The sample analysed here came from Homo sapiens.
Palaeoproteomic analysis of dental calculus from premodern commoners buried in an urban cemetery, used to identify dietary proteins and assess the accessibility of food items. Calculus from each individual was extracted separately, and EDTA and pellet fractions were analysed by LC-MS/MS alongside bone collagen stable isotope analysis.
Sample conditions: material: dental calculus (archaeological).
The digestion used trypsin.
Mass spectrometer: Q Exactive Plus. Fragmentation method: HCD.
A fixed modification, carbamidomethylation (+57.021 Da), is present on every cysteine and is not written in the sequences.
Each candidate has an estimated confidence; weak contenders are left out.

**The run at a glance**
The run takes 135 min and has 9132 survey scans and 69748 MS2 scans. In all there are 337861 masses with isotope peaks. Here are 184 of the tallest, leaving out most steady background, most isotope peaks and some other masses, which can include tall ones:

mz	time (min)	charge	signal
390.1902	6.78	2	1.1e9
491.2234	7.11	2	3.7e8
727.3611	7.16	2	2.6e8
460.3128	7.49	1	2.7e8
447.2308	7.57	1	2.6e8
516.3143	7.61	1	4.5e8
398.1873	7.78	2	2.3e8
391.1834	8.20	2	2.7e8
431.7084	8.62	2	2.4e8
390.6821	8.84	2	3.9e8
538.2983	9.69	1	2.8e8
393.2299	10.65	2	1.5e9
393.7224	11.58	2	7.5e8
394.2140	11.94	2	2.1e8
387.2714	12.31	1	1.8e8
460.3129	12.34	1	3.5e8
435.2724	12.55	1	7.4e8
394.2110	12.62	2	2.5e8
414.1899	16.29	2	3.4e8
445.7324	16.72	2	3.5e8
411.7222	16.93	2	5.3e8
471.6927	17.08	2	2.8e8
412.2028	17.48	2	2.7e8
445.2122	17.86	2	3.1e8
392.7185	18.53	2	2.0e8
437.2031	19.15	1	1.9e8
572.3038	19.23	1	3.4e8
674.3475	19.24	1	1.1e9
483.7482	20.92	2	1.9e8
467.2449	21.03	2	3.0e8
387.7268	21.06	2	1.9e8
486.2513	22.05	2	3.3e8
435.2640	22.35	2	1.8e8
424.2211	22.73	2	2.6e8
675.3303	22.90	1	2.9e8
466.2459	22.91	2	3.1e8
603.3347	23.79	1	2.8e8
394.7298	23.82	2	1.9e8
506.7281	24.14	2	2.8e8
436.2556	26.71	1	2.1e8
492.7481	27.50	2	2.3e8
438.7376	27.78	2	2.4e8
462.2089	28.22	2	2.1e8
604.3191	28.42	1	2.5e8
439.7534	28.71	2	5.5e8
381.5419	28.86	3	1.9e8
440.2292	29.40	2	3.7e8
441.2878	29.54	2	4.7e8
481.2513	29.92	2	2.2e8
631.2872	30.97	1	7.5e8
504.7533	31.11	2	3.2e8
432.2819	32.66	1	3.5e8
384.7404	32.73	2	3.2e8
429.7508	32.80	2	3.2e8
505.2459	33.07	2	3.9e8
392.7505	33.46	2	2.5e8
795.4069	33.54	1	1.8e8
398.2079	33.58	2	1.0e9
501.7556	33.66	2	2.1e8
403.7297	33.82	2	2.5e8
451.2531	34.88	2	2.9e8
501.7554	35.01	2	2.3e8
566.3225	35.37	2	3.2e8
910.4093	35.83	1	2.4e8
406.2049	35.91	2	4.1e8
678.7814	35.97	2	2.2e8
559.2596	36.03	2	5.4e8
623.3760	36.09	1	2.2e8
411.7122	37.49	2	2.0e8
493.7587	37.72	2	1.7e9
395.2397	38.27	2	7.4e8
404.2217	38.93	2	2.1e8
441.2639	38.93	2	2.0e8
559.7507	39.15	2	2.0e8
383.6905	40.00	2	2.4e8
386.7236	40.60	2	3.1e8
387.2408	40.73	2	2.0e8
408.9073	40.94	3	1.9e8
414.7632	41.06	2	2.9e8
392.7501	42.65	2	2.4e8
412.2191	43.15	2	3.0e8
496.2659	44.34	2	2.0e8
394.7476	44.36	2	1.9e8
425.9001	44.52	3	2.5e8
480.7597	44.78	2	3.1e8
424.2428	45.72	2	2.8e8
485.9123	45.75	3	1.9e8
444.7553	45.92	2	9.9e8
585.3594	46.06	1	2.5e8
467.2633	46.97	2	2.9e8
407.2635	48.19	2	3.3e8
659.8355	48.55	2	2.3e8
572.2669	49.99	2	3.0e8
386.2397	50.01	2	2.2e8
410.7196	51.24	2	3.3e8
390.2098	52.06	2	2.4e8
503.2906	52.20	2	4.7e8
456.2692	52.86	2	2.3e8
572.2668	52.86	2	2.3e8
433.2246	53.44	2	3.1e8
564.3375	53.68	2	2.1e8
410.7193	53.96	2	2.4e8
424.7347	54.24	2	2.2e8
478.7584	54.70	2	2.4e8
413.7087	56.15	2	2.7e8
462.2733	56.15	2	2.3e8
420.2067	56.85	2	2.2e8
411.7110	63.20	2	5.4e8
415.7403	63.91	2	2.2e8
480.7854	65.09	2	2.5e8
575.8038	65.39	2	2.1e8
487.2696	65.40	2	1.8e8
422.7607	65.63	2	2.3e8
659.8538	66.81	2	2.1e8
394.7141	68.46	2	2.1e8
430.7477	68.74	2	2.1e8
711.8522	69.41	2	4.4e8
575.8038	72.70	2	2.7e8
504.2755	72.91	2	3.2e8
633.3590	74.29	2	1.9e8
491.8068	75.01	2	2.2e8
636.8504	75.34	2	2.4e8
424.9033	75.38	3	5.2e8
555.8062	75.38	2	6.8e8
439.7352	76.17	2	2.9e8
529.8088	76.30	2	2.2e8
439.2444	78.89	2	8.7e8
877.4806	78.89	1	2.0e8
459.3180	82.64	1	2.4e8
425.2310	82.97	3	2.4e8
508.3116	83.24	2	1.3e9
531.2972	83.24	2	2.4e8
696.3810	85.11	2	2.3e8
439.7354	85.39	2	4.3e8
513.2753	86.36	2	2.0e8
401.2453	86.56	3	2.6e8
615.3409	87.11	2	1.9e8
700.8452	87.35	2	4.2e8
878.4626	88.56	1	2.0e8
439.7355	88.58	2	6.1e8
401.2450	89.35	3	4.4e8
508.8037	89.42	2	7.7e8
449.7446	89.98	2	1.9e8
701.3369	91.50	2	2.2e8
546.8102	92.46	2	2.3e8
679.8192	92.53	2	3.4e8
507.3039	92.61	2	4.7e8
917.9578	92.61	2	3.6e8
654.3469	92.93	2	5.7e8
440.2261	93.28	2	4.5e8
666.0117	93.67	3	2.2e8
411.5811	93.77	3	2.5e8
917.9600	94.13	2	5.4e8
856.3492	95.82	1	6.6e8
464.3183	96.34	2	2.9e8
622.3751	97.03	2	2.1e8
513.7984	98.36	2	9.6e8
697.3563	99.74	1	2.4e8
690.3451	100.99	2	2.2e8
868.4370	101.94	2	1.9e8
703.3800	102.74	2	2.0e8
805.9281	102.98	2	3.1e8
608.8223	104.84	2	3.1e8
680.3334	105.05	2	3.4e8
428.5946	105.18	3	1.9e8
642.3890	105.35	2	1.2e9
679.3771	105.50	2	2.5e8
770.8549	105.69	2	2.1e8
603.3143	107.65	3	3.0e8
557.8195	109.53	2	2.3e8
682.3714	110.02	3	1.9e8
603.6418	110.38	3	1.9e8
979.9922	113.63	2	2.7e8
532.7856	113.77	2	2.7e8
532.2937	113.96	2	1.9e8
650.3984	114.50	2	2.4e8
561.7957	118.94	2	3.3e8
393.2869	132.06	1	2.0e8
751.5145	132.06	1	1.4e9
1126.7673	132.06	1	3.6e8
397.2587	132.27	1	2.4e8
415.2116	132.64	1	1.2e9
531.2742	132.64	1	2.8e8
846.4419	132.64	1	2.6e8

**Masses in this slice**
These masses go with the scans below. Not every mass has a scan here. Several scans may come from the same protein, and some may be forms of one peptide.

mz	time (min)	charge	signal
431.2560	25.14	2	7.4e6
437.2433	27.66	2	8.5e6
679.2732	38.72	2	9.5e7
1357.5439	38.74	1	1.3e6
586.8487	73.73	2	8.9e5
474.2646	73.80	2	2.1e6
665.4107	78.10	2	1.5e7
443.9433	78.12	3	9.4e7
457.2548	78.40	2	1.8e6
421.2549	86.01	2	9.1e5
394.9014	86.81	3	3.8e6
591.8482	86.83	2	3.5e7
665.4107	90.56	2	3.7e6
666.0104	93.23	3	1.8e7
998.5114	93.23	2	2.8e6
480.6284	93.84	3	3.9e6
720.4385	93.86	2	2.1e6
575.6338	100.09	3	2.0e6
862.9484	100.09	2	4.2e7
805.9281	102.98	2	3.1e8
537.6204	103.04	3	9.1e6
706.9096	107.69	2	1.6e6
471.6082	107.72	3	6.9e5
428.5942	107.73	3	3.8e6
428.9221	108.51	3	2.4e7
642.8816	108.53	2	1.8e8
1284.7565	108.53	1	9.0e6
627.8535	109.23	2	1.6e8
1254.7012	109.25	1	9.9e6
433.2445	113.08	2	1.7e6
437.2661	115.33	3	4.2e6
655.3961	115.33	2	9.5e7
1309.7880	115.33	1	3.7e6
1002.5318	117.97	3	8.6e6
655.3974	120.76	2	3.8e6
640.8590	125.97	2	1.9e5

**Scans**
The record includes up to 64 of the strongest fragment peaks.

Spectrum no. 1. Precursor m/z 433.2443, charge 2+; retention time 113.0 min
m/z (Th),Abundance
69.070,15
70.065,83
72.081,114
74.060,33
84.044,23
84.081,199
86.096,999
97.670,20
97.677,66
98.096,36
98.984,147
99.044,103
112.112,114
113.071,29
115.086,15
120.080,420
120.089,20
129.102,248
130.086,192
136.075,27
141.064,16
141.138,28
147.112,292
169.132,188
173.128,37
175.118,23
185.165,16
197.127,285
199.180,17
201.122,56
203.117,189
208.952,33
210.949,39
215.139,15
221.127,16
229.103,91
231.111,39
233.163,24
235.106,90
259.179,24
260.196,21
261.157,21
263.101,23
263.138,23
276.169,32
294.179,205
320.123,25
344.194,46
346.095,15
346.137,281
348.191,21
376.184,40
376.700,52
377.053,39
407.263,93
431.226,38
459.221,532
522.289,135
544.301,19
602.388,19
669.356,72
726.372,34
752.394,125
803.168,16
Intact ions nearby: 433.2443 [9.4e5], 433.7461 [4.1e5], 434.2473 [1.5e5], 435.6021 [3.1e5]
What each peak is: 86.10 = immonium L/I; 459.22 = b4; 120.08 = immonium F; 147.11 = y1; 197.13 = b2; 129.10 = y1-H2O; 294.18 = y2; 84.08 = immonium K-NH3; 130.09 = y1-NH3; 169.13 = a2; 522.29 = y4; 112.11 = a1; 407.26 = y3; 235.11 = FD-CO internal; 669.36 = y5; 344.19 = b3; 376.18 = FDL internal; 431.23 = a4; 726.37 = y6; 276.17 = y2-H2O; 320.12 = GFD internal; 233.16 = LF-CO internal; 263.10 = FD internal; 261.16 = LF internal
Top hit: [Delta:H(2)C(2)]-LGFDLFK - 80%; another sequence or form - 20%

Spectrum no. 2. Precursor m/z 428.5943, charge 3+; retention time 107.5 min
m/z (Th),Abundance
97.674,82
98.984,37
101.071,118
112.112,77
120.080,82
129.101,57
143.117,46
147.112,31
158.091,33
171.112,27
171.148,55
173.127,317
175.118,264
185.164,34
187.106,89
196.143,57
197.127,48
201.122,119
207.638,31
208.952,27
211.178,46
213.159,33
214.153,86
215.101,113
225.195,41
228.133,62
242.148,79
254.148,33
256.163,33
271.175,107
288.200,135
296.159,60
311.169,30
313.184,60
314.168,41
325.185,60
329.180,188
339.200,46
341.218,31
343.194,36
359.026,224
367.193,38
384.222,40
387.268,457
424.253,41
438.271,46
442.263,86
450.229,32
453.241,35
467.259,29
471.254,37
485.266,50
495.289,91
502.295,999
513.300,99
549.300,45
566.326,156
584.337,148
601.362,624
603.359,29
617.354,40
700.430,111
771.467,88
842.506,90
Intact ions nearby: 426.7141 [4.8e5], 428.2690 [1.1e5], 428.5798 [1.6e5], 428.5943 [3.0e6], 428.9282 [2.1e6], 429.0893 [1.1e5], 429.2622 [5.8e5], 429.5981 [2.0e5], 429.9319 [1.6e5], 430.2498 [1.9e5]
What each peak is: 502.30 = y4; 601.36 = y5; 387.27 = y3; 173.13 = a2; 175.12 = y1; 329.18 = b3; 566.33 = b6-H2O; 584.34 = b6; 288.20 = y2; 201.12 = b2; 101.07 = immonium Q; 215.10 = VD internal; 700.43 = y6; 271.18 = y2-NH3; 513.30 = b5; 495.29 = b5-H2O; 842.51 = y8; 187.11 = VD-CO internal; 771.47 = y7; 442.26 = b4; 214.15 = QI-CO internal; 242.15 = QI internal; 228.13 = VQ internal; 313.18 = QIA internal; 485.27 = y4-NH3; 143.12 = AV-CO internal; 314.17 = VVD internal; 424.25 = b4-H2O; 384.22 = QIAA internal; 185.16 = VI-CO internal; 256.16 = IAA internal; 158.09 = y1-NH3; 213.16 = VI internal; 341.22 = VQI internal; 311.17 = b3-H2O; 171.11 = AV internal
Top hit: TVQIAAVVDVIR - 99%

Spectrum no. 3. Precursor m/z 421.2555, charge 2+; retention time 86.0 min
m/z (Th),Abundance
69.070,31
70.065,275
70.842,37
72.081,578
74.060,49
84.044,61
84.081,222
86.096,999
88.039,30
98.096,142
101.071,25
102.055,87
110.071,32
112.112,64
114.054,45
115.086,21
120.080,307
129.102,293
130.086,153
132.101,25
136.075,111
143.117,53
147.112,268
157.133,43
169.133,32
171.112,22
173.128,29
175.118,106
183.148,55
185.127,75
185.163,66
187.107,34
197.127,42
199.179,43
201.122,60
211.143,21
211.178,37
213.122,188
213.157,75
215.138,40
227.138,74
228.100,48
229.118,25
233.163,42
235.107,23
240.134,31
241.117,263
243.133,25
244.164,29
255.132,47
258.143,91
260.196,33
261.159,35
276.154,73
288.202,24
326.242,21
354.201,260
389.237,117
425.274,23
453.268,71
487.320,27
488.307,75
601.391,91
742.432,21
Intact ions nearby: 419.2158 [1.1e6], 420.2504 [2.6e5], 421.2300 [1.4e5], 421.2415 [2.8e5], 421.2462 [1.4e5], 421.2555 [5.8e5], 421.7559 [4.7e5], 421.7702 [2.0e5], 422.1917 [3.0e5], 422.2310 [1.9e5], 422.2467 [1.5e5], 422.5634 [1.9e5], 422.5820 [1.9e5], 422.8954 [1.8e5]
What each peak is: 86.10 = immonium L/I; 72.08 = immonium V; 129.10 = y1-H2O; 147.11 = y1; 241.12 = b2; 354.20 = b3; 84.08 = immonium K-NH3; 213.12 = a2; 130.09 = y1-NH3; 98.10 = a1; 389.24 = y3; 258.14 = y2-H2O; 601.39 = y5; 102.06 = immonium E; 488.31 = y4; 213.16 = LV internal; 276.15 = y2; 453.27 = b4; 185.16 = LV-CO internal; 84.04 = immonium E-H2O; 201.12 = DL-CO internal; 215.14 = LE-CO internal; 88.04 = immonium D; 243.13 = LE internal; 229.12 = DL internal; 425.27 = a4; 326.24 = LVL internal
Top hit: [Delta:H(2)C(2)]-VDLVLEK - 80%; another sequence or form - 20%

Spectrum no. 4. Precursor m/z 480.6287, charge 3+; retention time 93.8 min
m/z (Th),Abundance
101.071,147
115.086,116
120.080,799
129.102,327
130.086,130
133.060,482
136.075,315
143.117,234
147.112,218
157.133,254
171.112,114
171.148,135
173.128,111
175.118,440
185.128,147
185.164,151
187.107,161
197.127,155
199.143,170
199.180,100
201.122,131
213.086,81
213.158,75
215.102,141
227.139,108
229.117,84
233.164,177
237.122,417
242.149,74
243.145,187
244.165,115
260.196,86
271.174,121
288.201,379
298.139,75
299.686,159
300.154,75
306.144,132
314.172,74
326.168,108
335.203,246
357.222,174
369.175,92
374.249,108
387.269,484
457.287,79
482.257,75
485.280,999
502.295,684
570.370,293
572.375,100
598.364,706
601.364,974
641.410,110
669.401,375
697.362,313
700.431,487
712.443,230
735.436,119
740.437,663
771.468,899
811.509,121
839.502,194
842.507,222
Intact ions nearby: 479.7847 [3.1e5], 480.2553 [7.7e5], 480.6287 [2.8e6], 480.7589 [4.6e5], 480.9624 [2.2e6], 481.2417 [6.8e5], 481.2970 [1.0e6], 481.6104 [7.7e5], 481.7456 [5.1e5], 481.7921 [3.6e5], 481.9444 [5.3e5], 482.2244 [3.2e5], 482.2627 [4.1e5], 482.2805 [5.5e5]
Compared with scan 2, the neutral mass is about 156.10 Da heavier. The peaks in common include that scan's y1, y2, y3, y4, y5, y6, y7 and y8. Shifted by that mass: scan 2's b2 to 357.22 (b3 here), b3 to 485.28 (b4 here), b4 to 598.36 (b5 here), b5 to 669.40 (b6 here), b6 to 740.44 (b7 here).
What each peak is: 485.28 = b4; 601.36 = y5; 771.47 = y7; 598.36 = b5; 502.30 = y4; 740.44 = b7; 700.43 = y6; 387.27 = y3; 175.12 = y1; 288.20 = y2; 669.40 = b6; 570.37 = a5; 157.13 = IA-CO internal; 335.20 = b6^2; 143.12 = AV-CO internal; 712.44 = a7; 842.51 = y8; 839.50 = b8; 243.15 = b4^2; 357.22 = b3; 199.14 = VV internal; 187.11 = VD-CO internal; 299.69 = b5^2; 185.16 = VI-CO internal; 185.13 = IA internal; 101.07 = immonium Q; 215.10 = VD internal; 171.15 = VV-CO internal; 201.12 = TV internal; 271.17 = y2-NH3; 811.51 = a8; 171.11 = AV internal; 173.13 = TV-CO internal; 641.41 = a6; 457.29 = a4; 213.16 = VI internal; 242.15 = QI internal
Top hit: RTVQIAAVVDVIR - 99%

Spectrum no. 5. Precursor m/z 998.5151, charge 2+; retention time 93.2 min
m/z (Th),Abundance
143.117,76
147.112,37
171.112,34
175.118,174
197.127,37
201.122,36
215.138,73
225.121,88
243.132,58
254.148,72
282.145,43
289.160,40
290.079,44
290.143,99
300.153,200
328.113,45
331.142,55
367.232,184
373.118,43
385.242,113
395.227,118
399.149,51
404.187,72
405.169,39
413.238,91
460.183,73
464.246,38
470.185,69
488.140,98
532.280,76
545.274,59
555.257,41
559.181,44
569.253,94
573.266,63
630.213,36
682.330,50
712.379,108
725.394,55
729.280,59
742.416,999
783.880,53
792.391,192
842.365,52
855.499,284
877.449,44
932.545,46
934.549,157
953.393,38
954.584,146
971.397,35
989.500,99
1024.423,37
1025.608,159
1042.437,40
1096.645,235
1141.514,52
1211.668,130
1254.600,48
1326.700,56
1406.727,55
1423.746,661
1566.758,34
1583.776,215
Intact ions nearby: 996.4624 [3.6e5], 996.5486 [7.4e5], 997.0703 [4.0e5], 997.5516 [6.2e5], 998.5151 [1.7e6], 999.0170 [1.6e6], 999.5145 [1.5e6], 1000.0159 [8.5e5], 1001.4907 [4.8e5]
What each peak is: 742.42 = y6; 1423.75 = y13; 855.50 = y7; 1096.65 = y10; 1583.78 = y14; 300.15 = b3; 792.39 = y14^2; 175.12 = y1; 1025.61 = y9; 1211.67 = y11; 395.23 = b4-H2O; 385.24 = a4; 712.38 = y13^2; 989.50 = precursor-H2O^2; 290.14 = y2; 488.14 = CPDD internal; 569.25 = PDDAAV internal; 413.24 = b4; 225.12 = b2-H2O; 143.12 = LG-CO internal; 532.28 = y4; 215.14 = a2; 404.19 = y3; 470.19 = PDDAA internal; 573.27 = b5; 545.27 = a5; 243.13 = b2; 1326.70 = y12; 725.39 = y6-NH3; 1406.73 = y13-NH3; 331.14 = GIC internal; 783.88 = y14-NH3^2; 1141.51 = b11; 399.15 = PDDA internal; 1254.60 = b12; 328.11 = PDD internal; 877.45 = y16^2; 282.15 = b3-H2O; 373.12 = CPD internal; 555.26 = b5-H2O; 1042.44 = b10; 953.39 = b9-H2O; 1024.42 = b10-H2O; 971.40 = b9; 171.11 = LG internal; 1566.76 = y14-NH3
Top hit: ELGICPDDAAVIPIKNN[Deamidated]R - 80%; ELGICPDDAAVIPIKN[Deamidated]NR - 15%
The peaks do not settle the modification site.

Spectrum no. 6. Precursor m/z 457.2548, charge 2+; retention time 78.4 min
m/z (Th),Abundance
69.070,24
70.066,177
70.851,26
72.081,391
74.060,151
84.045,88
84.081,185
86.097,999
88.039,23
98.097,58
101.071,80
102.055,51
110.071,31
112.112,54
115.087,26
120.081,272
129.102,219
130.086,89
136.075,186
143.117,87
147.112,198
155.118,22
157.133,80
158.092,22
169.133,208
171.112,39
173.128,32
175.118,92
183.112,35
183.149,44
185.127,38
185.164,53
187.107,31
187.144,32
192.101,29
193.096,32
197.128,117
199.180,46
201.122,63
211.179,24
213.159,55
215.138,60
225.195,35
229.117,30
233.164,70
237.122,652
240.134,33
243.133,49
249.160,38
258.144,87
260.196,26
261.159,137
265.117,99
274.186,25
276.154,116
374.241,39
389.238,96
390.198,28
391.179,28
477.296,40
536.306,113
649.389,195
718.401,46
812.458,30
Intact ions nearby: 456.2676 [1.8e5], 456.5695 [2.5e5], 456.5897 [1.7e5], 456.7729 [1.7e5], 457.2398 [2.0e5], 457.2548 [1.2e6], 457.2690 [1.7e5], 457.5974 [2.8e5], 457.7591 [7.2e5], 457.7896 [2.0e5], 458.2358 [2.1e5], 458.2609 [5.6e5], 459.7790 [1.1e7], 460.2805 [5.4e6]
What each peak is: 86.10 = immonium L/I; 237.12 = a2; 120.08 = immonium F; 129.10 = y1-H2O; 147.11 = y1; 649.39 = y5; 136.08 = immonium Y; 84.08 = immonium K-NH3; 74.06 = a1; 261.16 = LF internal; 276.15 = y2; 536.31 = y4; 265.12 = b2; 389.24 = y3; 130.09 = y1-NH3; 258.14 = y2-H2O; 233.16 = LF-CO internal; 215.14 = LQ[Deamidated]-CO internal; 243.13 = LQ[Deamidated] internal; 374.24 = LFL internal; 812.46 = y6; 390.20 = FLQ[Deamidated] internal
Top hit: TYLFLQ[Deamidated]K - 99%

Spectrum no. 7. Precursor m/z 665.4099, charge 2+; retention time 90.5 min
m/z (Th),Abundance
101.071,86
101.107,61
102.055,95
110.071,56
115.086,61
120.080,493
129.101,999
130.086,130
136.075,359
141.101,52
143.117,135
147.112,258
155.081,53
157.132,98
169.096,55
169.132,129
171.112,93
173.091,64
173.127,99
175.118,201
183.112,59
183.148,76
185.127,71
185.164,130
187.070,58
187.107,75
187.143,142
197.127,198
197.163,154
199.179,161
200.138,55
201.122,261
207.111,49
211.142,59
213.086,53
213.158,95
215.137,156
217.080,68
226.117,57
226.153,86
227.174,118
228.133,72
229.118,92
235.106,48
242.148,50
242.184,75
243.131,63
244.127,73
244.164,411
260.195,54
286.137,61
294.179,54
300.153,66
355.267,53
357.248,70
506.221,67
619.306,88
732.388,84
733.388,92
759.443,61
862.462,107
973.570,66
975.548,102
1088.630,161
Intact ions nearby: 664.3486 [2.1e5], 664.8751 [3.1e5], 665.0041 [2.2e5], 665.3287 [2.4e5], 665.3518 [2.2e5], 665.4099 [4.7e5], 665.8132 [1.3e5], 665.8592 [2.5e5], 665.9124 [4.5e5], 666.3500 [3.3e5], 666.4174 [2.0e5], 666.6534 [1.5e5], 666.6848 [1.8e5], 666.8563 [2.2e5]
What each peak is: 129.10 = y1-H2O; 120.08 = immonium F; 244.16 = y2; 147.11 = y1; 1088.63 = y9; 130.09 = y1-NH3; 862.46 = y7; 975.55 = y8; 226.15 = y2-H2O; 242.18 = b2; 357.25 = y3; 506.22 = KN[Deamidated]FD internal; 973.57 = b8; 101.11 = a1; 355.27 = b3
Top hit: KIIIKN[Deamidated]FDIPK - 40%; another sequence or form - 60%

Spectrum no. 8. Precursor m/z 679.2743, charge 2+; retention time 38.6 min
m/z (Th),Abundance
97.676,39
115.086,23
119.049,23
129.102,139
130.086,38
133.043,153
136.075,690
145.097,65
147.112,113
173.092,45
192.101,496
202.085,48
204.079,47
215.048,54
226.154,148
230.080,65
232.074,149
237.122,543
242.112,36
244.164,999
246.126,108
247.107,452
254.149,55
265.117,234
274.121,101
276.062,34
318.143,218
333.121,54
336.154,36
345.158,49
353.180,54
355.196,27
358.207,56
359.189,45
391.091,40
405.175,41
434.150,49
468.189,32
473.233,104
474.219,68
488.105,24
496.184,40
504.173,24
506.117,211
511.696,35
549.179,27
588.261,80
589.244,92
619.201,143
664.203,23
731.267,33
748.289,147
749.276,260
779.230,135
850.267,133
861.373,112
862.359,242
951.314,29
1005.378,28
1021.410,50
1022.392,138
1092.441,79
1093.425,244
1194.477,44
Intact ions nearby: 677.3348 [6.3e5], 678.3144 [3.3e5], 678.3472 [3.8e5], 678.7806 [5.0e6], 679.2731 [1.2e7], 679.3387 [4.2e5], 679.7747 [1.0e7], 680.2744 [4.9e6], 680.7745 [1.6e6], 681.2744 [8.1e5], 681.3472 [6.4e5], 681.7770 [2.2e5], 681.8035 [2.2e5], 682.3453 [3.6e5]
What each peak is: 244.16 = y2; 136.08 = immonium Y; 237.12 = a2; 247.11 = b2-H2O; 749.28 = y6; 1093.43 = y9; 862.36 = y7; 265.12 = b2; 318.14 = b3-H2O; 506.12 = CDDN[Deamidated] internal; 133.04 = immonium C(cam); 232.07 = AC internal; 226.15 = y2-H2O; 129.10 = y1-H2O; 1022.39 = y8; 147.11 = y1; 246.13 = CL-CO internal; 274.12 = CL internal; 589.24 = y5; 474.22 = y4; 145.10 = TA-CO internal; 333.12 = TAC internal; 345.16 = ACL internal; 434.15 = CLC internal; 204.08 = AC-CO internal; 173.09 = TA internal; 359.19 = y3; 1194.48 = y10; 391.09 = CDD internal; 496.18 = b4; 130.09 = y1-NH3; 336.15 = b3; 511.70 = y8^2; 276.06 = CD internal; 731.27 = y6-H2O; 468.19 = a4; 549.18 = CLCD internal; 504.17 = LCDD internal
Top hit: YTACLCDDN[Deamidated]PK - 95%

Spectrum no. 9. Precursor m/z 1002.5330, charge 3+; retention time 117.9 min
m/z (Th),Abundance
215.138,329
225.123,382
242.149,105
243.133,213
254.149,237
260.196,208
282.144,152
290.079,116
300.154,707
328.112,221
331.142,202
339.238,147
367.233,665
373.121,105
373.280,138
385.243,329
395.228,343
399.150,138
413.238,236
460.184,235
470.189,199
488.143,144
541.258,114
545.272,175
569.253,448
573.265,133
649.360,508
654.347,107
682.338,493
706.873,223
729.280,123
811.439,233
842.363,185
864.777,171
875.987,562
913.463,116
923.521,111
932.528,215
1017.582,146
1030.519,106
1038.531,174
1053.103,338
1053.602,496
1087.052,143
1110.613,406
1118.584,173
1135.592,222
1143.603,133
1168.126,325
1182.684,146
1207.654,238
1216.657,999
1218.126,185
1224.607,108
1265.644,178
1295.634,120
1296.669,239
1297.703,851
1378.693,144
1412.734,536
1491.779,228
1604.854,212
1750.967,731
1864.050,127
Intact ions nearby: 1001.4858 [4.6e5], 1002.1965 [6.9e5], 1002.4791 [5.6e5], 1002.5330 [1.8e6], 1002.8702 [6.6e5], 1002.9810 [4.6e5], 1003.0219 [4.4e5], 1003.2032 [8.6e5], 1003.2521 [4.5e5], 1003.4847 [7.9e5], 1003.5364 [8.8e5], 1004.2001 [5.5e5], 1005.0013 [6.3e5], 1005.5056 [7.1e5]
What each peak is: 1297.70 = y10; 300.15 = b3; 649.36 = y10^2; 569.25 = PDDAAV internal; 225.12 = b2-H2O; 395.23 = b4-H2O; 215.14 = a2; 385.24 = a4; 1207.65 = y21-NH3^2; 413.24 = b4; 328.11 = PDD internal; 243.13 = b2; 260.20 = y2; 331.14 = GIC internal; 470.19 = PDDAA internal; 545.27 = a5; 282.14 = b3-H2O; 339.24 = PIK internal; 1182.68 = y9; 488.14 = CPDD internal; 373.28 = y3; 399.15 = PDDA internal; 573.27 = b5; 923.52 = y15-NH3^2; 242.15 = AAV internal
Top hit: ELGICPDDAAVIPIKNN[Deamidated]RFYTIEILK with an M+2 precursor - 80%; ELGICPDDAAVIPIKN[Deamidated]NRFYTIEILK with an M+2 precursor - 5%; another sequence or form - 15%

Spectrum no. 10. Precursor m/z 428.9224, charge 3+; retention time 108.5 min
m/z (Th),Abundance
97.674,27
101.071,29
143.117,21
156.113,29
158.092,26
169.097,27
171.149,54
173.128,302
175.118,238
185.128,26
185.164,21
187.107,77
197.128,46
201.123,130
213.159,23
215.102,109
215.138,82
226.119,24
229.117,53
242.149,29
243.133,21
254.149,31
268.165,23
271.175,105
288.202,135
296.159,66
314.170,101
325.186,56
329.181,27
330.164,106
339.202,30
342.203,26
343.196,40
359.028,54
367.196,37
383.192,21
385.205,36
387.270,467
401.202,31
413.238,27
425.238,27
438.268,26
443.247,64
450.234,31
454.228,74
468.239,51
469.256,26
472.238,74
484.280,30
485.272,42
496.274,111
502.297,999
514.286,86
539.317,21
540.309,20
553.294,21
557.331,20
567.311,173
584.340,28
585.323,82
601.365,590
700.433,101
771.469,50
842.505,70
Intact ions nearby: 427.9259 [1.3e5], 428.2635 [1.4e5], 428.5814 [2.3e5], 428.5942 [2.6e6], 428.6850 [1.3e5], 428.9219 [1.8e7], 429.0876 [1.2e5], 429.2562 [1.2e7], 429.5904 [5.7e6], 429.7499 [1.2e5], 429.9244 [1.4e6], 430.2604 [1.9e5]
Against scan 2, the neutral mass is about 0.98 Da heavier. The peaks in common include that scan's y1, y2, y3, y4, y5, y6, y7 and y8. Moved by the same mass: that scan's b3 to 330.16, b4 to 443.25, b5 to 514.29, b6 to 585.32.
What each peak is: 502.30 = y4; 601.37 = y5; 387.27 = y3; 173.13 = a2; 175.12 = y1; 567.31 = b6-H2O; 288.20 = y2; 201.12 = b2; 496.27 = b5-H2O; 215.10 = VD internal; 330.16 = b3; 271.18 = y2-NH3; 314.17 = Q[Deamidated]IA internal; 700.43 = y6; 514.29 = b5; 585.32 = b6; 215.14 = Q[Deamidated]I-CO internal; 187.11 = VD-CO internal; 842.51 = y8; 443.25 = b4; 229.12 = VQ[Deamidated] internal; 771.47 = y7; 485.27 = y4-NH3; 385.21 = Q[Deamidated]IAA internal; 242.15 = AAV internal; 584.34 = y5-NH3; 413.24 = VQ[Deamidated]IA internal; 425.24 = b4-H2O; 158.09 = y1-NH3; 185.13 = IA internal; 342.20 = y6-NH3^2; 213.16 = VI internal; 243.13 = Q[Deamidated]I internal; 185.16 = VI-CO internal; 557.33 = a6
Top hit: TVQ[Deamidated]IAAVVDVIR - 98%

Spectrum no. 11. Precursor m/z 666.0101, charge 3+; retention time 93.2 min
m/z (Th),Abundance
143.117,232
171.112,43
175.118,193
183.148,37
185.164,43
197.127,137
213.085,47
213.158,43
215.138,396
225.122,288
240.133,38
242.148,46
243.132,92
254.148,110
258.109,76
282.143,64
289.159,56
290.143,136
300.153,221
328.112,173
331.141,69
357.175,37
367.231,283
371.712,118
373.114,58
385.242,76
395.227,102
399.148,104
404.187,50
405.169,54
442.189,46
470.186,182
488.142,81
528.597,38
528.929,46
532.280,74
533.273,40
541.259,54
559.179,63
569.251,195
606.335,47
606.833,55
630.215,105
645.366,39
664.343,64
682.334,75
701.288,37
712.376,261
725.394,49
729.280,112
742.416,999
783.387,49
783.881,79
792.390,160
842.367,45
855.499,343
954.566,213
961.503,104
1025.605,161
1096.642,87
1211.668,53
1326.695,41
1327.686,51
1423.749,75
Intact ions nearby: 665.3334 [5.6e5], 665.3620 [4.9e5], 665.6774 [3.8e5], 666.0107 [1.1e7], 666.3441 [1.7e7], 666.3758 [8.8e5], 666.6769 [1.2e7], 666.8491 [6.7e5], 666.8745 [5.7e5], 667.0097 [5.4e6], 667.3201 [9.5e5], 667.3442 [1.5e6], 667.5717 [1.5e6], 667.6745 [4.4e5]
What each peak is: 742.42 = y6; 215.14 = a2; 855.50 = y7; 225.12 = b2-H2O; 712.38 = y13^2; 143.12 = LG-CO internal; 300.15 = b3; 954.57 = y8; 569.25 = PDDAAV internal; 175.12 = y1; 470.19 = PDDAA internal; 328.11 = PDD internal; 1025.61 = y9; 792.39 = y14^2; 371.71 = y6^2; 399.15 = PDDA internal; 395.23 = b4-H2O; 243.13 = b2; 1096.64 = y10; 488.14 = CPDD internal; 783.88 = y14-NH3^2; 258.11 = DAA internal; 1423.75 = y13; 532.28 = y4; 331.14 = GIC internal; 282.14 = b3-H2O; 373.11 = CPD internal; 289.16 = y2; 606.83 = y11^2 isotope; 1211.67 = y11; 404.19 = y3; 725.39 = y6-NH3; 783.39 = y14-H2O^2; 606.34 = y11^2; 213.09 = PD internal; 242.15 = AAV internal; 213.16 = VI internal; 171.11 = LG internal; 185.16 = VI-CO internal; 1326.70 = y12; 645.37 = y5; 357.18 = DAAV internal
Top hit: ELGICPDDAAVIPIKN[Deamidated]NR - 55%; ELGICPDDAAVIPIKNN[Deamidated]R - 40%
The peaks do not settle the modification site.

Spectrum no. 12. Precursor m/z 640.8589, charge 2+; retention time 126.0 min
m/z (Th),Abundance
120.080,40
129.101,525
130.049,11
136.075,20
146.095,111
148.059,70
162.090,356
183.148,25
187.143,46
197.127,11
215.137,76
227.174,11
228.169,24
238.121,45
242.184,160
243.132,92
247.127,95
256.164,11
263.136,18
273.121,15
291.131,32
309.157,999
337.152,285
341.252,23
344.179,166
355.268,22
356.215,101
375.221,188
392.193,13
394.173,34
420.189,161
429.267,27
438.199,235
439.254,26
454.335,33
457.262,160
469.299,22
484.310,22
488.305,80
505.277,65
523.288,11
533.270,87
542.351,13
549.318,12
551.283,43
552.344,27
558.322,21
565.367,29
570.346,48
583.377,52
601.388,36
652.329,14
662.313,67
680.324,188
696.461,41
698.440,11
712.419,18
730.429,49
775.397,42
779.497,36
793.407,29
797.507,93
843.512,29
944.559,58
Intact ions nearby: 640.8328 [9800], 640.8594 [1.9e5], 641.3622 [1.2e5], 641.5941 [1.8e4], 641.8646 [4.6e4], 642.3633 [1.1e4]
What each peak is: 309.16 = a2; 337.15 = b2; 438.20 = b3; 375.22 = y3; 680.32 = b5; 344.18 = TIE internal; 420.19 = b3-H2O; 457.26 = TIEI internal; 242.18 = LK internal; 146.10 = a1; 356.22 = IEI internal; 247.13 = y2; 243.13 = IE internal; 533.27 = b4-H2O; 488.31 = y4; 215.14 = TI internal; 148.06 = y1; 662.31 = b5-H2O; 944.56 = y8; 583.38 = y5-H2O; 730.43 = y6; 187.14 = TI-CO internal; 551.28 = b4; 775.40 = b6-H2O; 120.08 = immonium F; 601.39 = y5; 454.34 = ILKV internal; 793.41 = b6; 843.51 = y7; 228.17 = KV internal; 341.25 = LKV internal; 355.27 = ILK internal; 469.30 = IEIL internal; 484.31 = EILK internal; 558.32 = b9-H2O^2; 136.08 = immonium Y; 712.42 = y6-H2O; 652.33 = a5; 197.13 = TI-H2O internal; 130.05 = y1-H2O; 523.29 = a4; 227.17 = IL internal
Top hit: [Delta:H(2)C(2)]-FYTIEILKVE - 85%; another sequence or form - 15%

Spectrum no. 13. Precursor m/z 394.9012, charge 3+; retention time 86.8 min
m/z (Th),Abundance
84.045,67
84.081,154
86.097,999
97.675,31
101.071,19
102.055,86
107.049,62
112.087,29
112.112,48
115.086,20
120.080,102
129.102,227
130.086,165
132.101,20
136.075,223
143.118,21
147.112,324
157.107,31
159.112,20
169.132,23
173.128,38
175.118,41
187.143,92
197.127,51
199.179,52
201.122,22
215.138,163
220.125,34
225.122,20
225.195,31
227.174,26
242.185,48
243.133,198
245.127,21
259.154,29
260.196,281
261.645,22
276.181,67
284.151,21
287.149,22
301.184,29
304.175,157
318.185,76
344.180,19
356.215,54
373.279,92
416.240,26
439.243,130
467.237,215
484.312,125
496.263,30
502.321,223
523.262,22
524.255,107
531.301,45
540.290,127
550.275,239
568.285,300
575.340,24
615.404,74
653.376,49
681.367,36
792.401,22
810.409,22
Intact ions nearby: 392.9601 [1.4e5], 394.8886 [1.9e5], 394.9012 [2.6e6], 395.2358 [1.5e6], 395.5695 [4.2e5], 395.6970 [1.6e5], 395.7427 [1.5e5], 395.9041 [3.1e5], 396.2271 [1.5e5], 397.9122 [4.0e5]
What each peak is: 86.10 = immonium L/I; 147.11 = y1; 568.29 = b4; 260.20 = y2; 550.28 = b4-H2O; 129.10 = y1-H2O; 502.32 = y4; 136.08 = immonium Y; 467.24 = b3; 243.13 = IE internal; 130.09 = y1-NH3; 215.14 = TI internal; 304.18 = b2; 84.08 = immonium K-NH3; 439.24 = a3; 540.29 = a4; 484.31 = y4-H2O; 120.08 = immonium F; 373.28 = y3; 187.14 = y3^2; 102.06 = immonium E; 615.40 = y5; 276.18 = a2; 84.05 = immonium E-H2O; 356.22 = IEI internal; 199.18 = IL-CO internal; 197.13 = TI-H2O internal; 653.38 = a5; 242.19 = y2-H2O; 681.37 = b5; 112.09 = immonium R-NH3; 227.17 = IL internal; 287.15 = b2-NH3; 792.40 = b6-H2O; 810.41 = b6; 225.12 = IE-H2O internal; 344.18 = TIE internal
Top hit: RFYTIEILK - 99%

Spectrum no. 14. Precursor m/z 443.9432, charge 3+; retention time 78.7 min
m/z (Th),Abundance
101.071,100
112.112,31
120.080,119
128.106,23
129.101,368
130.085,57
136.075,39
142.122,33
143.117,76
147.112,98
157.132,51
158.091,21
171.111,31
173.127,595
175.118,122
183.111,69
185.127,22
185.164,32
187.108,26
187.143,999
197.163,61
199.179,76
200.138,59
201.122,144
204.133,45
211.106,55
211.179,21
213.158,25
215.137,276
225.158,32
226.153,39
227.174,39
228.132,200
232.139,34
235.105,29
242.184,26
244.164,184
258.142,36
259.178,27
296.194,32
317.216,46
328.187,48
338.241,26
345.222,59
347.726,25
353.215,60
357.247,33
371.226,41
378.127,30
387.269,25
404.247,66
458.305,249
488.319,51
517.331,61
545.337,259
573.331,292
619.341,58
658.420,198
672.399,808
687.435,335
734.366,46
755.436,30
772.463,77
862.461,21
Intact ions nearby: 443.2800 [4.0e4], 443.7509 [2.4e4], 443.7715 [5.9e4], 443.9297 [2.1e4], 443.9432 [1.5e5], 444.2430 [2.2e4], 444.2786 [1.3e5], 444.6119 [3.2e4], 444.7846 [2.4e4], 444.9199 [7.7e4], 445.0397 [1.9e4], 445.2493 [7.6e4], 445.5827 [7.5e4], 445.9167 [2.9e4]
What each peak is: 129.10 = y1-H2O; 244.16 = y2; 120.08 = immonium F; 147.11 = y1; 619.34 = y5; 130.09 = y1-NH3; 734.37 = y6; 226.15 = y2-H2O; 357.25 = y3; 225.16 = b2-NH3; 338.24 = b3-NH3; 242.18 = b2; 347.73 = b6-NH3^2; 862.46 = y7
Top hit: KIIIKN[Deamidated]FDIPK - 90%

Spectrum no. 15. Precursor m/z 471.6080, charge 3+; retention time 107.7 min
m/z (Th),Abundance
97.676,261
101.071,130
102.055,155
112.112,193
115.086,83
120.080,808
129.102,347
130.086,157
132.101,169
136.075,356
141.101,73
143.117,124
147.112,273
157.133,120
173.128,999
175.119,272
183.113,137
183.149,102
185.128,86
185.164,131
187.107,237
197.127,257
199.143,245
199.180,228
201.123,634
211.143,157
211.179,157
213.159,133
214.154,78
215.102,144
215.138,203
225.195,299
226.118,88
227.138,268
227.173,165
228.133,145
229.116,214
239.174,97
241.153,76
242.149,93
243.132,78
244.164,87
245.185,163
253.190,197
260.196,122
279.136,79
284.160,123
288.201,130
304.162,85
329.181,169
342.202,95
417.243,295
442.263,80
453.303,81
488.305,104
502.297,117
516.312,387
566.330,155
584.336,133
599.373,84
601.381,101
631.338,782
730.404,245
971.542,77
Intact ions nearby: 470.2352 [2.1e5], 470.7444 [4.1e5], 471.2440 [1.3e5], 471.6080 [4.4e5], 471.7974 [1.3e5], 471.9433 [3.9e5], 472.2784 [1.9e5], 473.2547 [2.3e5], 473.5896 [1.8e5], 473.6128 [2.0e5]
Compared with scan 2, the neutral mass is about 129.04 Da heavier. Shared peaks include that scan's b2, b3, b4 and b6. Moved by the same mass: that scan's y1 to 304.16 (y2 here), y2 to 417.24 (y3 here), y3 to 516.31 (y4 here), y4 to 631.34 (y5 here), y5 to 730.40 (y6 here).
What each peak is: 173.13 = a2; 631.34 = y5; 201.12 = b2; 516.31 = y4; 417.24 = y3; 730.40 = y6; 329.18 = b3; 102.06 = immonium E; 566.33 = b6-H2O; 183.11 = b2-H2O; 584.34 = b6; 101.07 = immonium Q; 242.15 = AAV internal; 304.16 = y2; 442.26 = b4; 971.54 = y9
Top hit: TVQIAAVVDVIRE - 99%

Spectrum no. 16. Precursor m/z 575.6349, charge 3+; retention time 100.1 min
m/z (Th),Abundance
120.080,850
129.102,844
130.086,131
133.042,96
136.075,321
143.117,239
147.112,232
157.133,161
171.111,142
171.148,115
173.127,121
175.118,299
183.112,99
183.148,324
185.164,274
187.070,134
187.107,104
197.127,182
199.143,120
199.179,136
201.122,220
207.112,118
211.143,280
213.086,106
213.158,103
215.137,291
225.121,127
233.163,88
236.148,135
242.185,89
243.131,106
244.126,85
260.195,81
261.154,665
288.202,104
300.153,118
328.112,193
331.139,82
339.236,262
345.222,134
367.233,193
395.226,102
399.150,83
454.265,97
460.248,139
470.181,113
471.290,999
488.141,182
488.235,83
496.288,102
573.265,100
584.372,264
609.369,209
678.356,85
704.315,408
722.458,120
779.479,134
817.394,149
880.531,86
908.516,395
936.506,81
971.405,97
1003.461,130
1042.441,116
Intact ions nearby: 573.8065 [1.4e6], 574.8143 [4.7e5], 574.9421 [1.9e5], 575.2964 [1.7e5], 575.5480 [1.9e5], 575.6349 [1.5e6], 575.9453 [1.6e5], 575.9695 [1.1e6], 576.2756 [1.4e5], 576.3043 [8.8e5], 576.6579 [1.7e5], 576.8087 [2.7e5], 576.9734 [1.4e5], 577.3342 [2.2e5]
What each peak is: 471.29 = y4; 261.15 = y2; 215.14 = a2; 584.37 = y5; 339.24 = PIK internal; 328.11 = PDD internal; 488.14 = CPDD internal; 236.15 = y4^2; 225.12 = b2-H2O; 300.15 = b3; 1042.44 = b10; 470.18 = PDDAA internal; 243.13 = b2; 395.23 = b4-H2O; 573.27 = b5; 971.41 = b9; 454.27 = y4-NH3; 133.04 = immonium C(cam); 244.13 = y2-NH3; 399.15 = PDDA internal; 331.14 = GIC internal
Top hit: ELGICPDDAAVIPIKN - 99%

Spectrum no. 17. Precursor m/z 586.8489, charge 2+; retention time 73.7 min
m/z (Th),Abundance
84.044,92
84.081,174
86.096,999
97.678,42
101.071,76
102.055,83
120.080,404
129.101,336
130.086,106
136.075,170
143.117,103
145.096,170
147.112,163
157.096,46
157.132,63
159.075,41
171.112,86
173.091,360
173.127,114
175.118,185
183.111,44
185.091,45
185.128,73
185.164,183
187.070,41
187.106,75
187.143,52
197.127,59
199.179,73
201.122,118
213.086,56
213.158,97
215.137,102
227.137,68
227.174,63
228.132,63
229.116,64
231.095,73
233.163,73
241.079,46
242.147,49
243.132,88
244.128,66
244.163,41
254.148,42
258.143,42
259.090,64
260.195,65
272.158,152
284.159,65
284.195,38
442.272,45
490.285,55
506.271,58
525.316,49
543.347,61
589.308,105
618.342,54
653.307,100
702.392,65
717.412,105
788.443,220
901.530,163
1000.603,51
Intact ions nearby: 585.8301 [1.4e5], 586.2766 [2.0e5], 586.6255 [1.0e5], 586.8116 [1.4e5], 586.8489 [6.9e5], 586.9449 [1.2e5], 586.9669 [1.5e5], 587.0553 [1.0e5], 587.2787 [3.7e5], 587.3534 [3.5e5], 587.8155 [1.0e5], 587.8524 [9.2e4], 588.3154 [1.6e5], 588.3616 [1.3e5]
What each peak is: 86.10 = immonium L/I; 173.09 = b2; 129.10 = y1-H2O; 788.44 = y7; 84.08 = immonium K-NH3; 145.10 = a2; 147.11 = y1; 901.53 = y8; 272.16 = b3; 130.09 = y1-NH3; 717.41 = y6; 84.04 = immonium E-H2O; 102.06 = immonium E; 101.07 = immonium Q; 260.20 = y2; 490.29 = y4; 618.34 = y5; 1000.60 = y9; 254.15 = b3-H2O; 244.16 = a3; 284.20 = AVL internal
Top hit: TAVLAVQTELK - 99%

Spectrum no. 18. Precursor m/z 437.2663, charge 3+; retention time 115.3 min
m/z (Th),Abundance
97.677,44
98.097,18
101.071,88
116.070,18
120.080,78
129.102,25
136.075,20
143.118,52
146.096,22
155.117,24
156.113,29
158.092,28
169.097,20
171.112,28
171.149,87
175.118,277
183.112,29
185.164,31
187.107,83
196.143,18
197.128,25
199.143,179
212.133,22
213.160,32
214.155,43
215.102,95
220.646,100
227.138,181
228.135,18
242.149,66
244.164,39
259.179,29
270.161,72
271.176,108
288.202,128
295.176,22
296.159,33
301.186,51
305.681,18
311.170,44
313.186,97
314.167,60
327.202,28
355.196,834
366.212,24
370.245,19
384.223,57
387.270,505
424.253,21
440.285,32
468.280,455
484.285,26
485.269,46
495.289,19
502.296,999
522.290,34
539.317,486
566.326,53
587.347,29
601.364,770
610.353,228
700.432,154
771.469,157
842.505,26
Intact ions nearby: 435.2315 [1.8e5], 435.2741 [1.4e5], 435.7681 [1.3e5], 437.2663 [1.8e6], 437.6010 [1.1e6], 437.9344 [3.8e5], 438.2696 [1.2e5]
Relative to scan 2, this peptide measures about 26.02 Da heavier. The peaks in common include scan 2's y1, y2, y3, y4, y5, y6, y7 and y8. Shifted by that mass: scan 2's b2 to 227.14, b3 to 355.20, b4 to 468.28, b5 to 539.32, b6 to 610.35.
What each peak is: 502.30 = y4; 355.20 = b3; 601.36 = y5; 387.27 = y3; 539.32 = b5; 468.28 = b4; 175.12 = y1; 610.35 = b6; 227.14 = b2; 199.14 = a2; 771.47 = y7; 700.43 = y6; 288.20 = y2; 271.18 = y2-NH3; 313.19 = QIA internal; 215.10 = VD internal; 101.07 = immonium Q; 187.11 = VD-CO internal; 242.15 = QI internal; 314.17 = VVD internal; 384.22 = QIAA internal; 143.12 = AV-CO internal; 301.19 = y5^2; 485.27 = y4-NH3; 214.16 = QI-CO internal; 522.29 = b5-NH3; 440.29 = a4; 213.16 = VI internal; 185.16 = VI-CO internal; 158.09 = y1-NH3; 327.20 = a3; 171.11 = AV internal; 842.51 = y8; 484.29 = y4-H2O; 370.25 = y3-NH3; 228.14 = VQ internal
Top hit: [Delta:H(2)C(2)]-TVQIAAVVDVIR - 90%

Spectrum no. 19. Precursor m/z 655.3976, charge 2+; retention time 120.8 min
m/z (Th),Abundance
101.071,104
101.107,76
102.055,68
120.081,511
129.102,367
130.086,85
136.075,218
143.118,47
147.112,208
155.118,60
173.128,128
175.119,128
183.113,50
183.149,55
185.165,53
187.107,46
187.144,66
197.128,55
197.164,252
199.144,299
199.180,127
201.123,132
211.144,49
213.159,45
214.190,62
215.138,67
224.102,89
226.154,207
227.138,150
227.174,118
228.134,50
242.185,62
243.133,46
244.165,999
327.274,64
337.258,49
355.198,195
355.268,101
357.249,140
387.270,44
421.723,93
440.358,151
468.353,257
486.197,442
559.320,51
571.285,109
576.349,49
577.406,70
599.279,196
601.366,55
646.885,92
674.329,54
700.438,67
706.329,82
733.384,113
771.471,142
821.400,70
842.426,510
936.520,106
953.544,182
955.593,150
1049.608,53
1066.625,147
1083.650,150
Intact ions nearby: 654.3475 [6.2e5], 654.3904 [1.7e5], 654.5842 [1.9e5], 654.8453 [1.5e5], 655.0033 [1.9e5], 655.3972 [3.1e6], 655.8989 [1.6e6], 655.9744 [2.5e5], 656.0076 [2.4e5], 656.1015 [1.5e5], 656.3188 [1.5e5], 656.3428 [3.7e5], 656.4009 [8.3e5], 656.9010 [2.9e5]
Same neutral mass as scan 18, at another charge, but 6 min later. Recurring here: scan 18's b2, b3, y1, y3, y5, y6 and y7.
What each peak is: 199.14 = a2; 355.20 = b3; 955.59 = y9; 1083.65 = y10; 227.14 = b2; 1066.63 = y10-NH3; 771.47 = y7; 175.12 = y1; 101.07 = immonium Q; 646.89 = precursor-NH3^2; 700.44 = y6; 601.37 = y5; 387.27 = y3
Top hit: [Delta:H(2)C(2)]-TVQIAAVVDVIR - 70%; another sequence or form - 30%

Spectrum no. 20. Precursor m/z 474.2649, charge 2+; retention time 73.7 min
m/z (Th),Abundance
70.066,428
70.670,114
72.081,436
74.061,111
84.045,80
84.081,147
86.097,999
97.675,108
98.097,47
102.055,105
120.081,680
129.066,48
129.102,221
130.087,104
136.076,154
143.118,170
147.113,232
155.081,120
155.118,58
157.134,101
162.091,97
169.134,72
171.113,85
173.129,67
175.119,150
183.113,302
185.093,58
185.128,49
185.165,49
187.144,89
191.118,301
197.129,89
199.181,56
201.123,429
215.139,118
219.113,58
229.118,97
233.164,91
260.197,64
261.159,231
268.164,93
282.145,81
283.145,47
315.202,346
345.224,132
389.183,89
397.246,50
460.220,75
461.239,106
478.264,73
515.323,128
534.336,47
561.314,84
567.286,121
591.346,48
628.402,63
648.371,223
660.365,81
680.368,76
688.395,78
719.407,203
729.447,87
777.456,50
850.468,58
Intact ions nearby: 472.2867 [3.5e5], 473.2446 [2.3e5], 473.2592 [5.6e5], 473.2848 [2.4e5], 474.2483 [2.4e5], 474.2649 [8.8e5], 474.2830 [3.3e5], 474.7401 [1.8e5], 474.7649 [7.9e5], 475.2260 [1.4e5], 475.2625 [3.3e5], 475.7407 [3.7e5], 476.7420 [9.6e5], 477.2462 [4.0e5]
What each peak is: 86.10 = immonium L/I; 72.08 = immonium V; 201.12 = a2; 147.11 = y1; 648.37 = y5; 129.10 = y1-H2O; 719.41 = y6; 84.08 = immonium K-NH3; 461.24 = y3-NH3; 102.06 = a1; 130.09 = y1-NH3; 229.12 = b2; 389.18 = GLW[Dioxidation] internal; 282.15 = b3-H2O; 84.05 = immonium E-H2O; 460.22 = AGLW[Dioxidation] internal; 478.26 = y3; 260.20 = y2; 591.35 = y4
Top hit: EVAGLW[Dioxidation]IK - 90%

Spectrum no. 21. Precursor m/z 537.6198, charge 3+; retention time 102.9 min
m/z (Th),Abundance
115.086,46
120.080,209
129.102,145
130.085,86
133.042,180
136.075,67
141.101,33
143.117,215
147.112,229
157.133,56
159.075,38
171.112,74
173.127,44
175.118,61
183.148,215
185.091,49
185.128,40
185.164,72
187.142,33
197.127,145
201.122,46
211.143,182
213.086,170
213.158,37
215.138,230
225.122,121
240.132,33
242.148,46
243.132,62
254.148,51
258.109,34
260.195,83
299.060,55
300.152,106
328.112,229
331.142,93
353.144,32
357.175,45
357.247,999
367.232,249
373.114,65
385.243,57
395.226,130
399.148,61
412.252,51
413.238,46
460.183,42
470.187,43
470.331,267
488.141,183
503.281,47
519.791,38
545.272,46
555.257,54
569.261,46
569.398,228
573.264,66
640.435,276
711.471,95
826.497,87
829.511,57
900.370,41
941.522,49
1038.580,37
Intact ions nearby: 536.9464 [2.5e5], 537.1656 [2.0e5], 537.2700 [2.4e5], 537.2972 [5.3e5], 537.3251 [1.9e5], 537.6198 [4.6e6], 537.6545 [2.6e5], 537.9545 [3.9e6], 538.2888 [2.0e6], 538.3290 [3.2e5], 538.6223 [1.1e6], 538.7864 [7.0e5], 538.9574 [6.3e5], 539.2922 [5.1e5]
Relative to scan 16, this peptide measures about 114.05 Da lighter. Recurring here: that scan's b2, b3 and b5. Shifted by that mass: that scan's y2 to 147.11 (y1 here), y4 to 357.25 (y3 here), y5 to 470.33 (y4 here).
What each peak is: 357.25 = y3; 640.44 = y6; 470.33 = y4; 215.14 = a2; 147.11 = y1; 328.11 = PDD internal; 569.40 = y5; 183.15 = IP-CO internal; 143.12 = LG-CO internal; 488.14 = CPDD internal; 211.14 = IP internal; 133.04 = immonium C(cam); 213.09 = PD internal; 129.10 = y1-H2O; 395.23 = b4-H2O; 225.12 = b2-H2O; 300.15 = b3; 711.47 = y7; 331.14 = GIC internal; 826.50 = y8; 130.09 = y1-NH3; 260.20 = y2; 171.11 = LG internal; 185.16 = VI-CO internal; 573.26 = b5; 373.11 = CPD internal; 243.13 = b2; 399.15 = PDDA internal; 385.24 = a4; 555.26 = b5-H2O; 185.09 = PD-CO internal; 941.52 = y9; 545.27 = a5; 242.15 = AAV internal; 413.24 = b4; 357.18 = DAAV internal; 470.19 = PDDAA internal; 900.37 = b8; 519.79 = y10^2; 213.16 = VI internal; 1038.58 = y10
Top hit: ELGICPDDAAVIPIK - 99%

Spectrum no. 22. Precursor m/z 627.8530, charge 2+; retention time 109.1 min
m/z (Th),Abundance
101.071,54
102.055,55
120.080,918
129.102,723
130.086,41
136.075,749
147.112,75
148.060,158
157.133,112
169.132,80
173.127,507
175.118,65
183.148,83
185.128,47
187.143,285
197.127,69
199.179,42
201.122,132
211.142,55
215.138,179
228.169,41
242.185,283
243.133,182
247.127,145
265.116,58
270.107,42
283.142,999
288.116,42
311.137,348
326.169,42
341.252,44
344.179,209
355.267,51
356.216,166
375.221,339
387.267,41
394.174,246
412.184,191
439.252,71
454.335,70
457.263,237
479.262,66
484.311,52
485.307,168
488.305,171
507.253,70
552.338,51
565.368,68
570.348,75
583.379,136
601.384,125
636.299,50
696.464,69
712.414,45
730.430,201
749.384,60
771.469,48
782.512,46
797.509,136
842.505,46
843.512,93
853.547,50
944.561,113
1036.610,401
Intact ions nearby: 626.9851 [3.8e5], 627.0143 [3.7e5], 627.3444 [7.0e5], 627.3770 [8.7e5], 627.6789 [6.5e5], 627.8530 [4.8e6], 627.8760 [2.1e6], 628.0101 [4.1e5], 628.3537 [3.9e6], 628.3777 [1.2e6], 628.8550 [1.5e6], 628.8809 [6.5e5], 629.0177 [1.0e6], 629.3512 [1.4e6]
Against scan 12, the neutral mass is about 26.01 Da lighter. The peaks in common include scan 12's y1, y2, y3, y4, y5, y6, y7 and y8. Moved by the same mass: scan 12's b2 to 311.14, b3 to 412.18.
What each peak is: 283.14 = a2; 120.08 = immonium F; 136.08 = immonium Y; 311.14 = b2; 375.22 = y3; 187.14 = TI-CO internal; 242.19 = LK internal; 394.17 = b3-H2O; 457.26 = TIEI internal; 344.18 = TIE internal; 730.43 = y6; 412.18 = b3; 243.13 = IE internal; 215.14 = TI internal; 488.31 = y4; 356.22 = IEI internal; 148.06 = y1; 247.13 = y2; 583.38 = y5-H2O; 601.38 = y5; 944.56 = y8; 843.51 = y7; 454.34 = ILKV internal; 507.25 = b4-H2O; 197.13 = TI-H2O internal; 749.38 = b6-H2O; 265.12 = YT internal; 102.06 = immonium E; 484.31 = EILK internal; 355.27 = ILK internal; 636.30 = b5-H2O; 712.41 = y6-H2O; 341.25 = LKV internal; 326.17 = TIE-H2O internal; 228.17 = KV internal
Top hit: FYTIEILKVE - 99%

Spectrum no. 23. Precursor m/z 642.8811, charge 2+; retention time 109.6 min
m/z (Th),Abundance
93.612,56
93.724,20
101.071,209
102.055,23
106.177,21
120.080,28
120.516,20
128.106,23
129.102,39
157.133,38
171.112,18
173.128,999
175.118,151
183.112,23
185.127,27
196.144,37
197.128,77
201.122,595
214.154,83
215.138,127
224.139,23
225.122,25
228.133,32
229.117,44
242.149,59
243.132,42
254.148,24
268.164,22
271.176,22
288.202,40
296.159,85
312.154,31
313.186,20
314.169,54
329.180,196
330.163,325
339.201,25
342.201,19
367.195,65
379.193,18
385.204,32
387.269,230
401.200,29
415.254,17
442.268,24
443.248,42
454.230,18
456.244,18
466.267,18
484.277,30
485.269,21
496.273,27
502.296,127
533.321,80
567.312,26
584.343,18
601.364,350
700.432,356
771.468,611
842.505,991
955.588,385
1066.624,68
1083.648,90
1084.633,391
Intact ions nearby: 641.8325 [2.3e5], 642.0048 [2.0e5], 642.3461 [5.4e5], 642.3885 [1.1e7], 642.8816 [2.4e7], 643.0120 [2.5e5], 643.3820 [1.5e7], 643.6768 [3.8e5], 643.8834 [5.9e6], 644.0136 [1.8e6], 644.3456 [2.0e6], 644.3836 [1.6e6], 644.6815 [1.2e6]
The same neutral mass as scan 10, at another charge. Shared peaks include that scan's y1, y2, y3, y4, y5, y6, y7 and y8.
What each peak is: 173.13 = a2; 842.51 = y8; 771.47 = y7; 201.12 = b2; 1084.63 = y10; 955.59 = y9; 700.43 = y6; 601.36 = y5; 330.16 = b3; 387.27 = y3; 175.12 = y1; 215.14 = Q[Deamidated]I-CO internal; 502.30 = y4; 1066.62 = y10-H2O; 242.15 = AAV internal; 314.17 = Q[Deamidated]IA internal; 229.12 = VQ[Deamidated] internal; 443.25 = b4; 243.13 = Q[Deamidated]I internal; 288.20 = y2; 157.13 = IA-CO internal; 385.20 = Q[Deamidated]IAA internal; 312.15 = b3-H2O; 185.13 = IA internal; 496.27 = b5-H2O; 567.31 = b6-H2O; 183.11 = b2-H2O; 271.18 = y2-NH3; 485.27 = y4-NH3; 342.20 = VQ[Deamidated]I internal; 171.11 = AV internal; 584.34 = y5-NH3; 415.25 = a4
Top hit: TVQ[Deamidated]IAAVVDVIR - 99%

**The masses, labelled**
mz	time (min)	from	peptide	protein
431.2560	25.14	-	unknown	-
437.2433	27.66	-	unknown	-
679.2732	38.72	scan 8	YTACLCDDN[Deamidated]PK	PIP
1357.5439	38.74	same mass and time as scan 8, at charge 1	YTACLCDDN[Deamidated]PK	PIP
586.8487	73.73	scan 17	TAVLAVQTELK	PIP
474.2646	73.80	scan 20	EVAGLW[Dioxidation]IK	GM2A
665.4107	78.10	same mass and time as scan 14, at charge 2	KIIIKN[Deamidated]FDIPK	PIP
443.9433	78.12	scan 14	KIIIKN[Deamidated]FDIPK	PIP
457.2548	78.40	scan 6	TYLFLQ[Deamidated]K	SERPINB13
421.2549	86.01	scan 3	[Delta:H(2)C(2)]-VDLVLEK (uncertain)	GM2A, if the peptide is right
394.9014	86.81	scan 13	RFYTIEILK	PIP
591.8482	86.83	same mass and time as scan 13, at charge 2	RFYTIEILK	PIP
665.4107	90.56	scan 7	KIIIKN[Deamidated]FDIPK (only a guess)	PIP, if the peptide is right
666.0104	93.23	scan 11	ELGICPDDAAVIPIKN[Deamidated]NR (site uncertain)	PIP
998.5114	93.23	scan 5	ELGICPDDAAVIPIKNN[Deamidated]R (site uncertain)	PIP
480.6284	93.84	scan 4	RTVQIAAVVDVIR	PIP
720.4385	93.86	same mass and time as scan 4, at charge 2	RTVQIAAVVDVIR	PIP
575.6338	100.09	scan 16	ELGICPDDAAVIPIKN	PIP
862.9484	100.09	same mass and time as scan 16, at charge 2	ELGICPDDAAVIPIKN	PIP
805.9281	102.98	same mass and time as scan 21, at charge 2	ELGICPDDAAVIPIK	PIP
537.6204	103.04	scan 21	ELGICPDDAAVIPIK	PIP
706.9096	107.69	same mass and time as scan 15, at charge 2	TVQIAAVVDVIRE	PIP
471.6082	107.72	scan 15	TVQIAAVVDVIRE	PIP
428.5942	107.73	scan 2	TVQIAAVVDVIR	PIP
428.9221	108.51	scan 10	TVQ[Deamidated]IAAVVDVIR	PIP
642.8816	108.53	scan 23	TVQ[Deamidated]IAAVVDVIR	PIP
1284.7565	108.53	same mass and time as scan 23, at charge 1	TVQ[Deamidated]IAAVVDVIR	PIP
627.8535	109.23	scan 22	FYTIEILKVE	PIP
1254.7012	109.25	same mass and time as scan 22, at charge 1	FYTIEILKVE	PIP
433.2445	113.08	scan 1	[Delta:H(2)C(2)]-LGFDLFK (uncertain)	SERPINB13, if the peptide is right
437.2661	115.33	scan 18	[Delta:H(2)C(2)]-TVQIAAVVDVIR	PIP
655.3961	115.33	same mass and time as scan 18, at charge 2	[Delta:H(2)C(2)]-TVQIAAVVDVIR	PIP
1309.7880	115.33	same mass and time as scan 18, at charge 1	[Delta:H(2)C(2)]-TVQIAAVVDVIR	PIP
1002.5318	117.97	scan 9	ELGICPDDAAVIPIKNN[Deamidated]RFYTIEILK with an M+2 precursor (uncertain)	PIP
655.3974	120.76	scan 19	[Delta:H(2)C(2)]-TVQIAAVVDVIR (uncertain)	PIP, if the peptide is right
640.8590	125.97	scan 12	[Delta:H(2)C(2)]-FYTIEILKVE	PIP

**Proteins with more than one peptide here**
- Scans 2, 4, 5, 8, 9, 10, 11, 12, 13, 14, 15, 16, 17, 18, 21, 22 and 23: 12 peptides of Prolactin-inducible protein (PIP, P12273). These scans cover residues 34-44, 53-63, 86-96 and 106-146 of its 146 residues. Scans 7 and 19 may belong here too.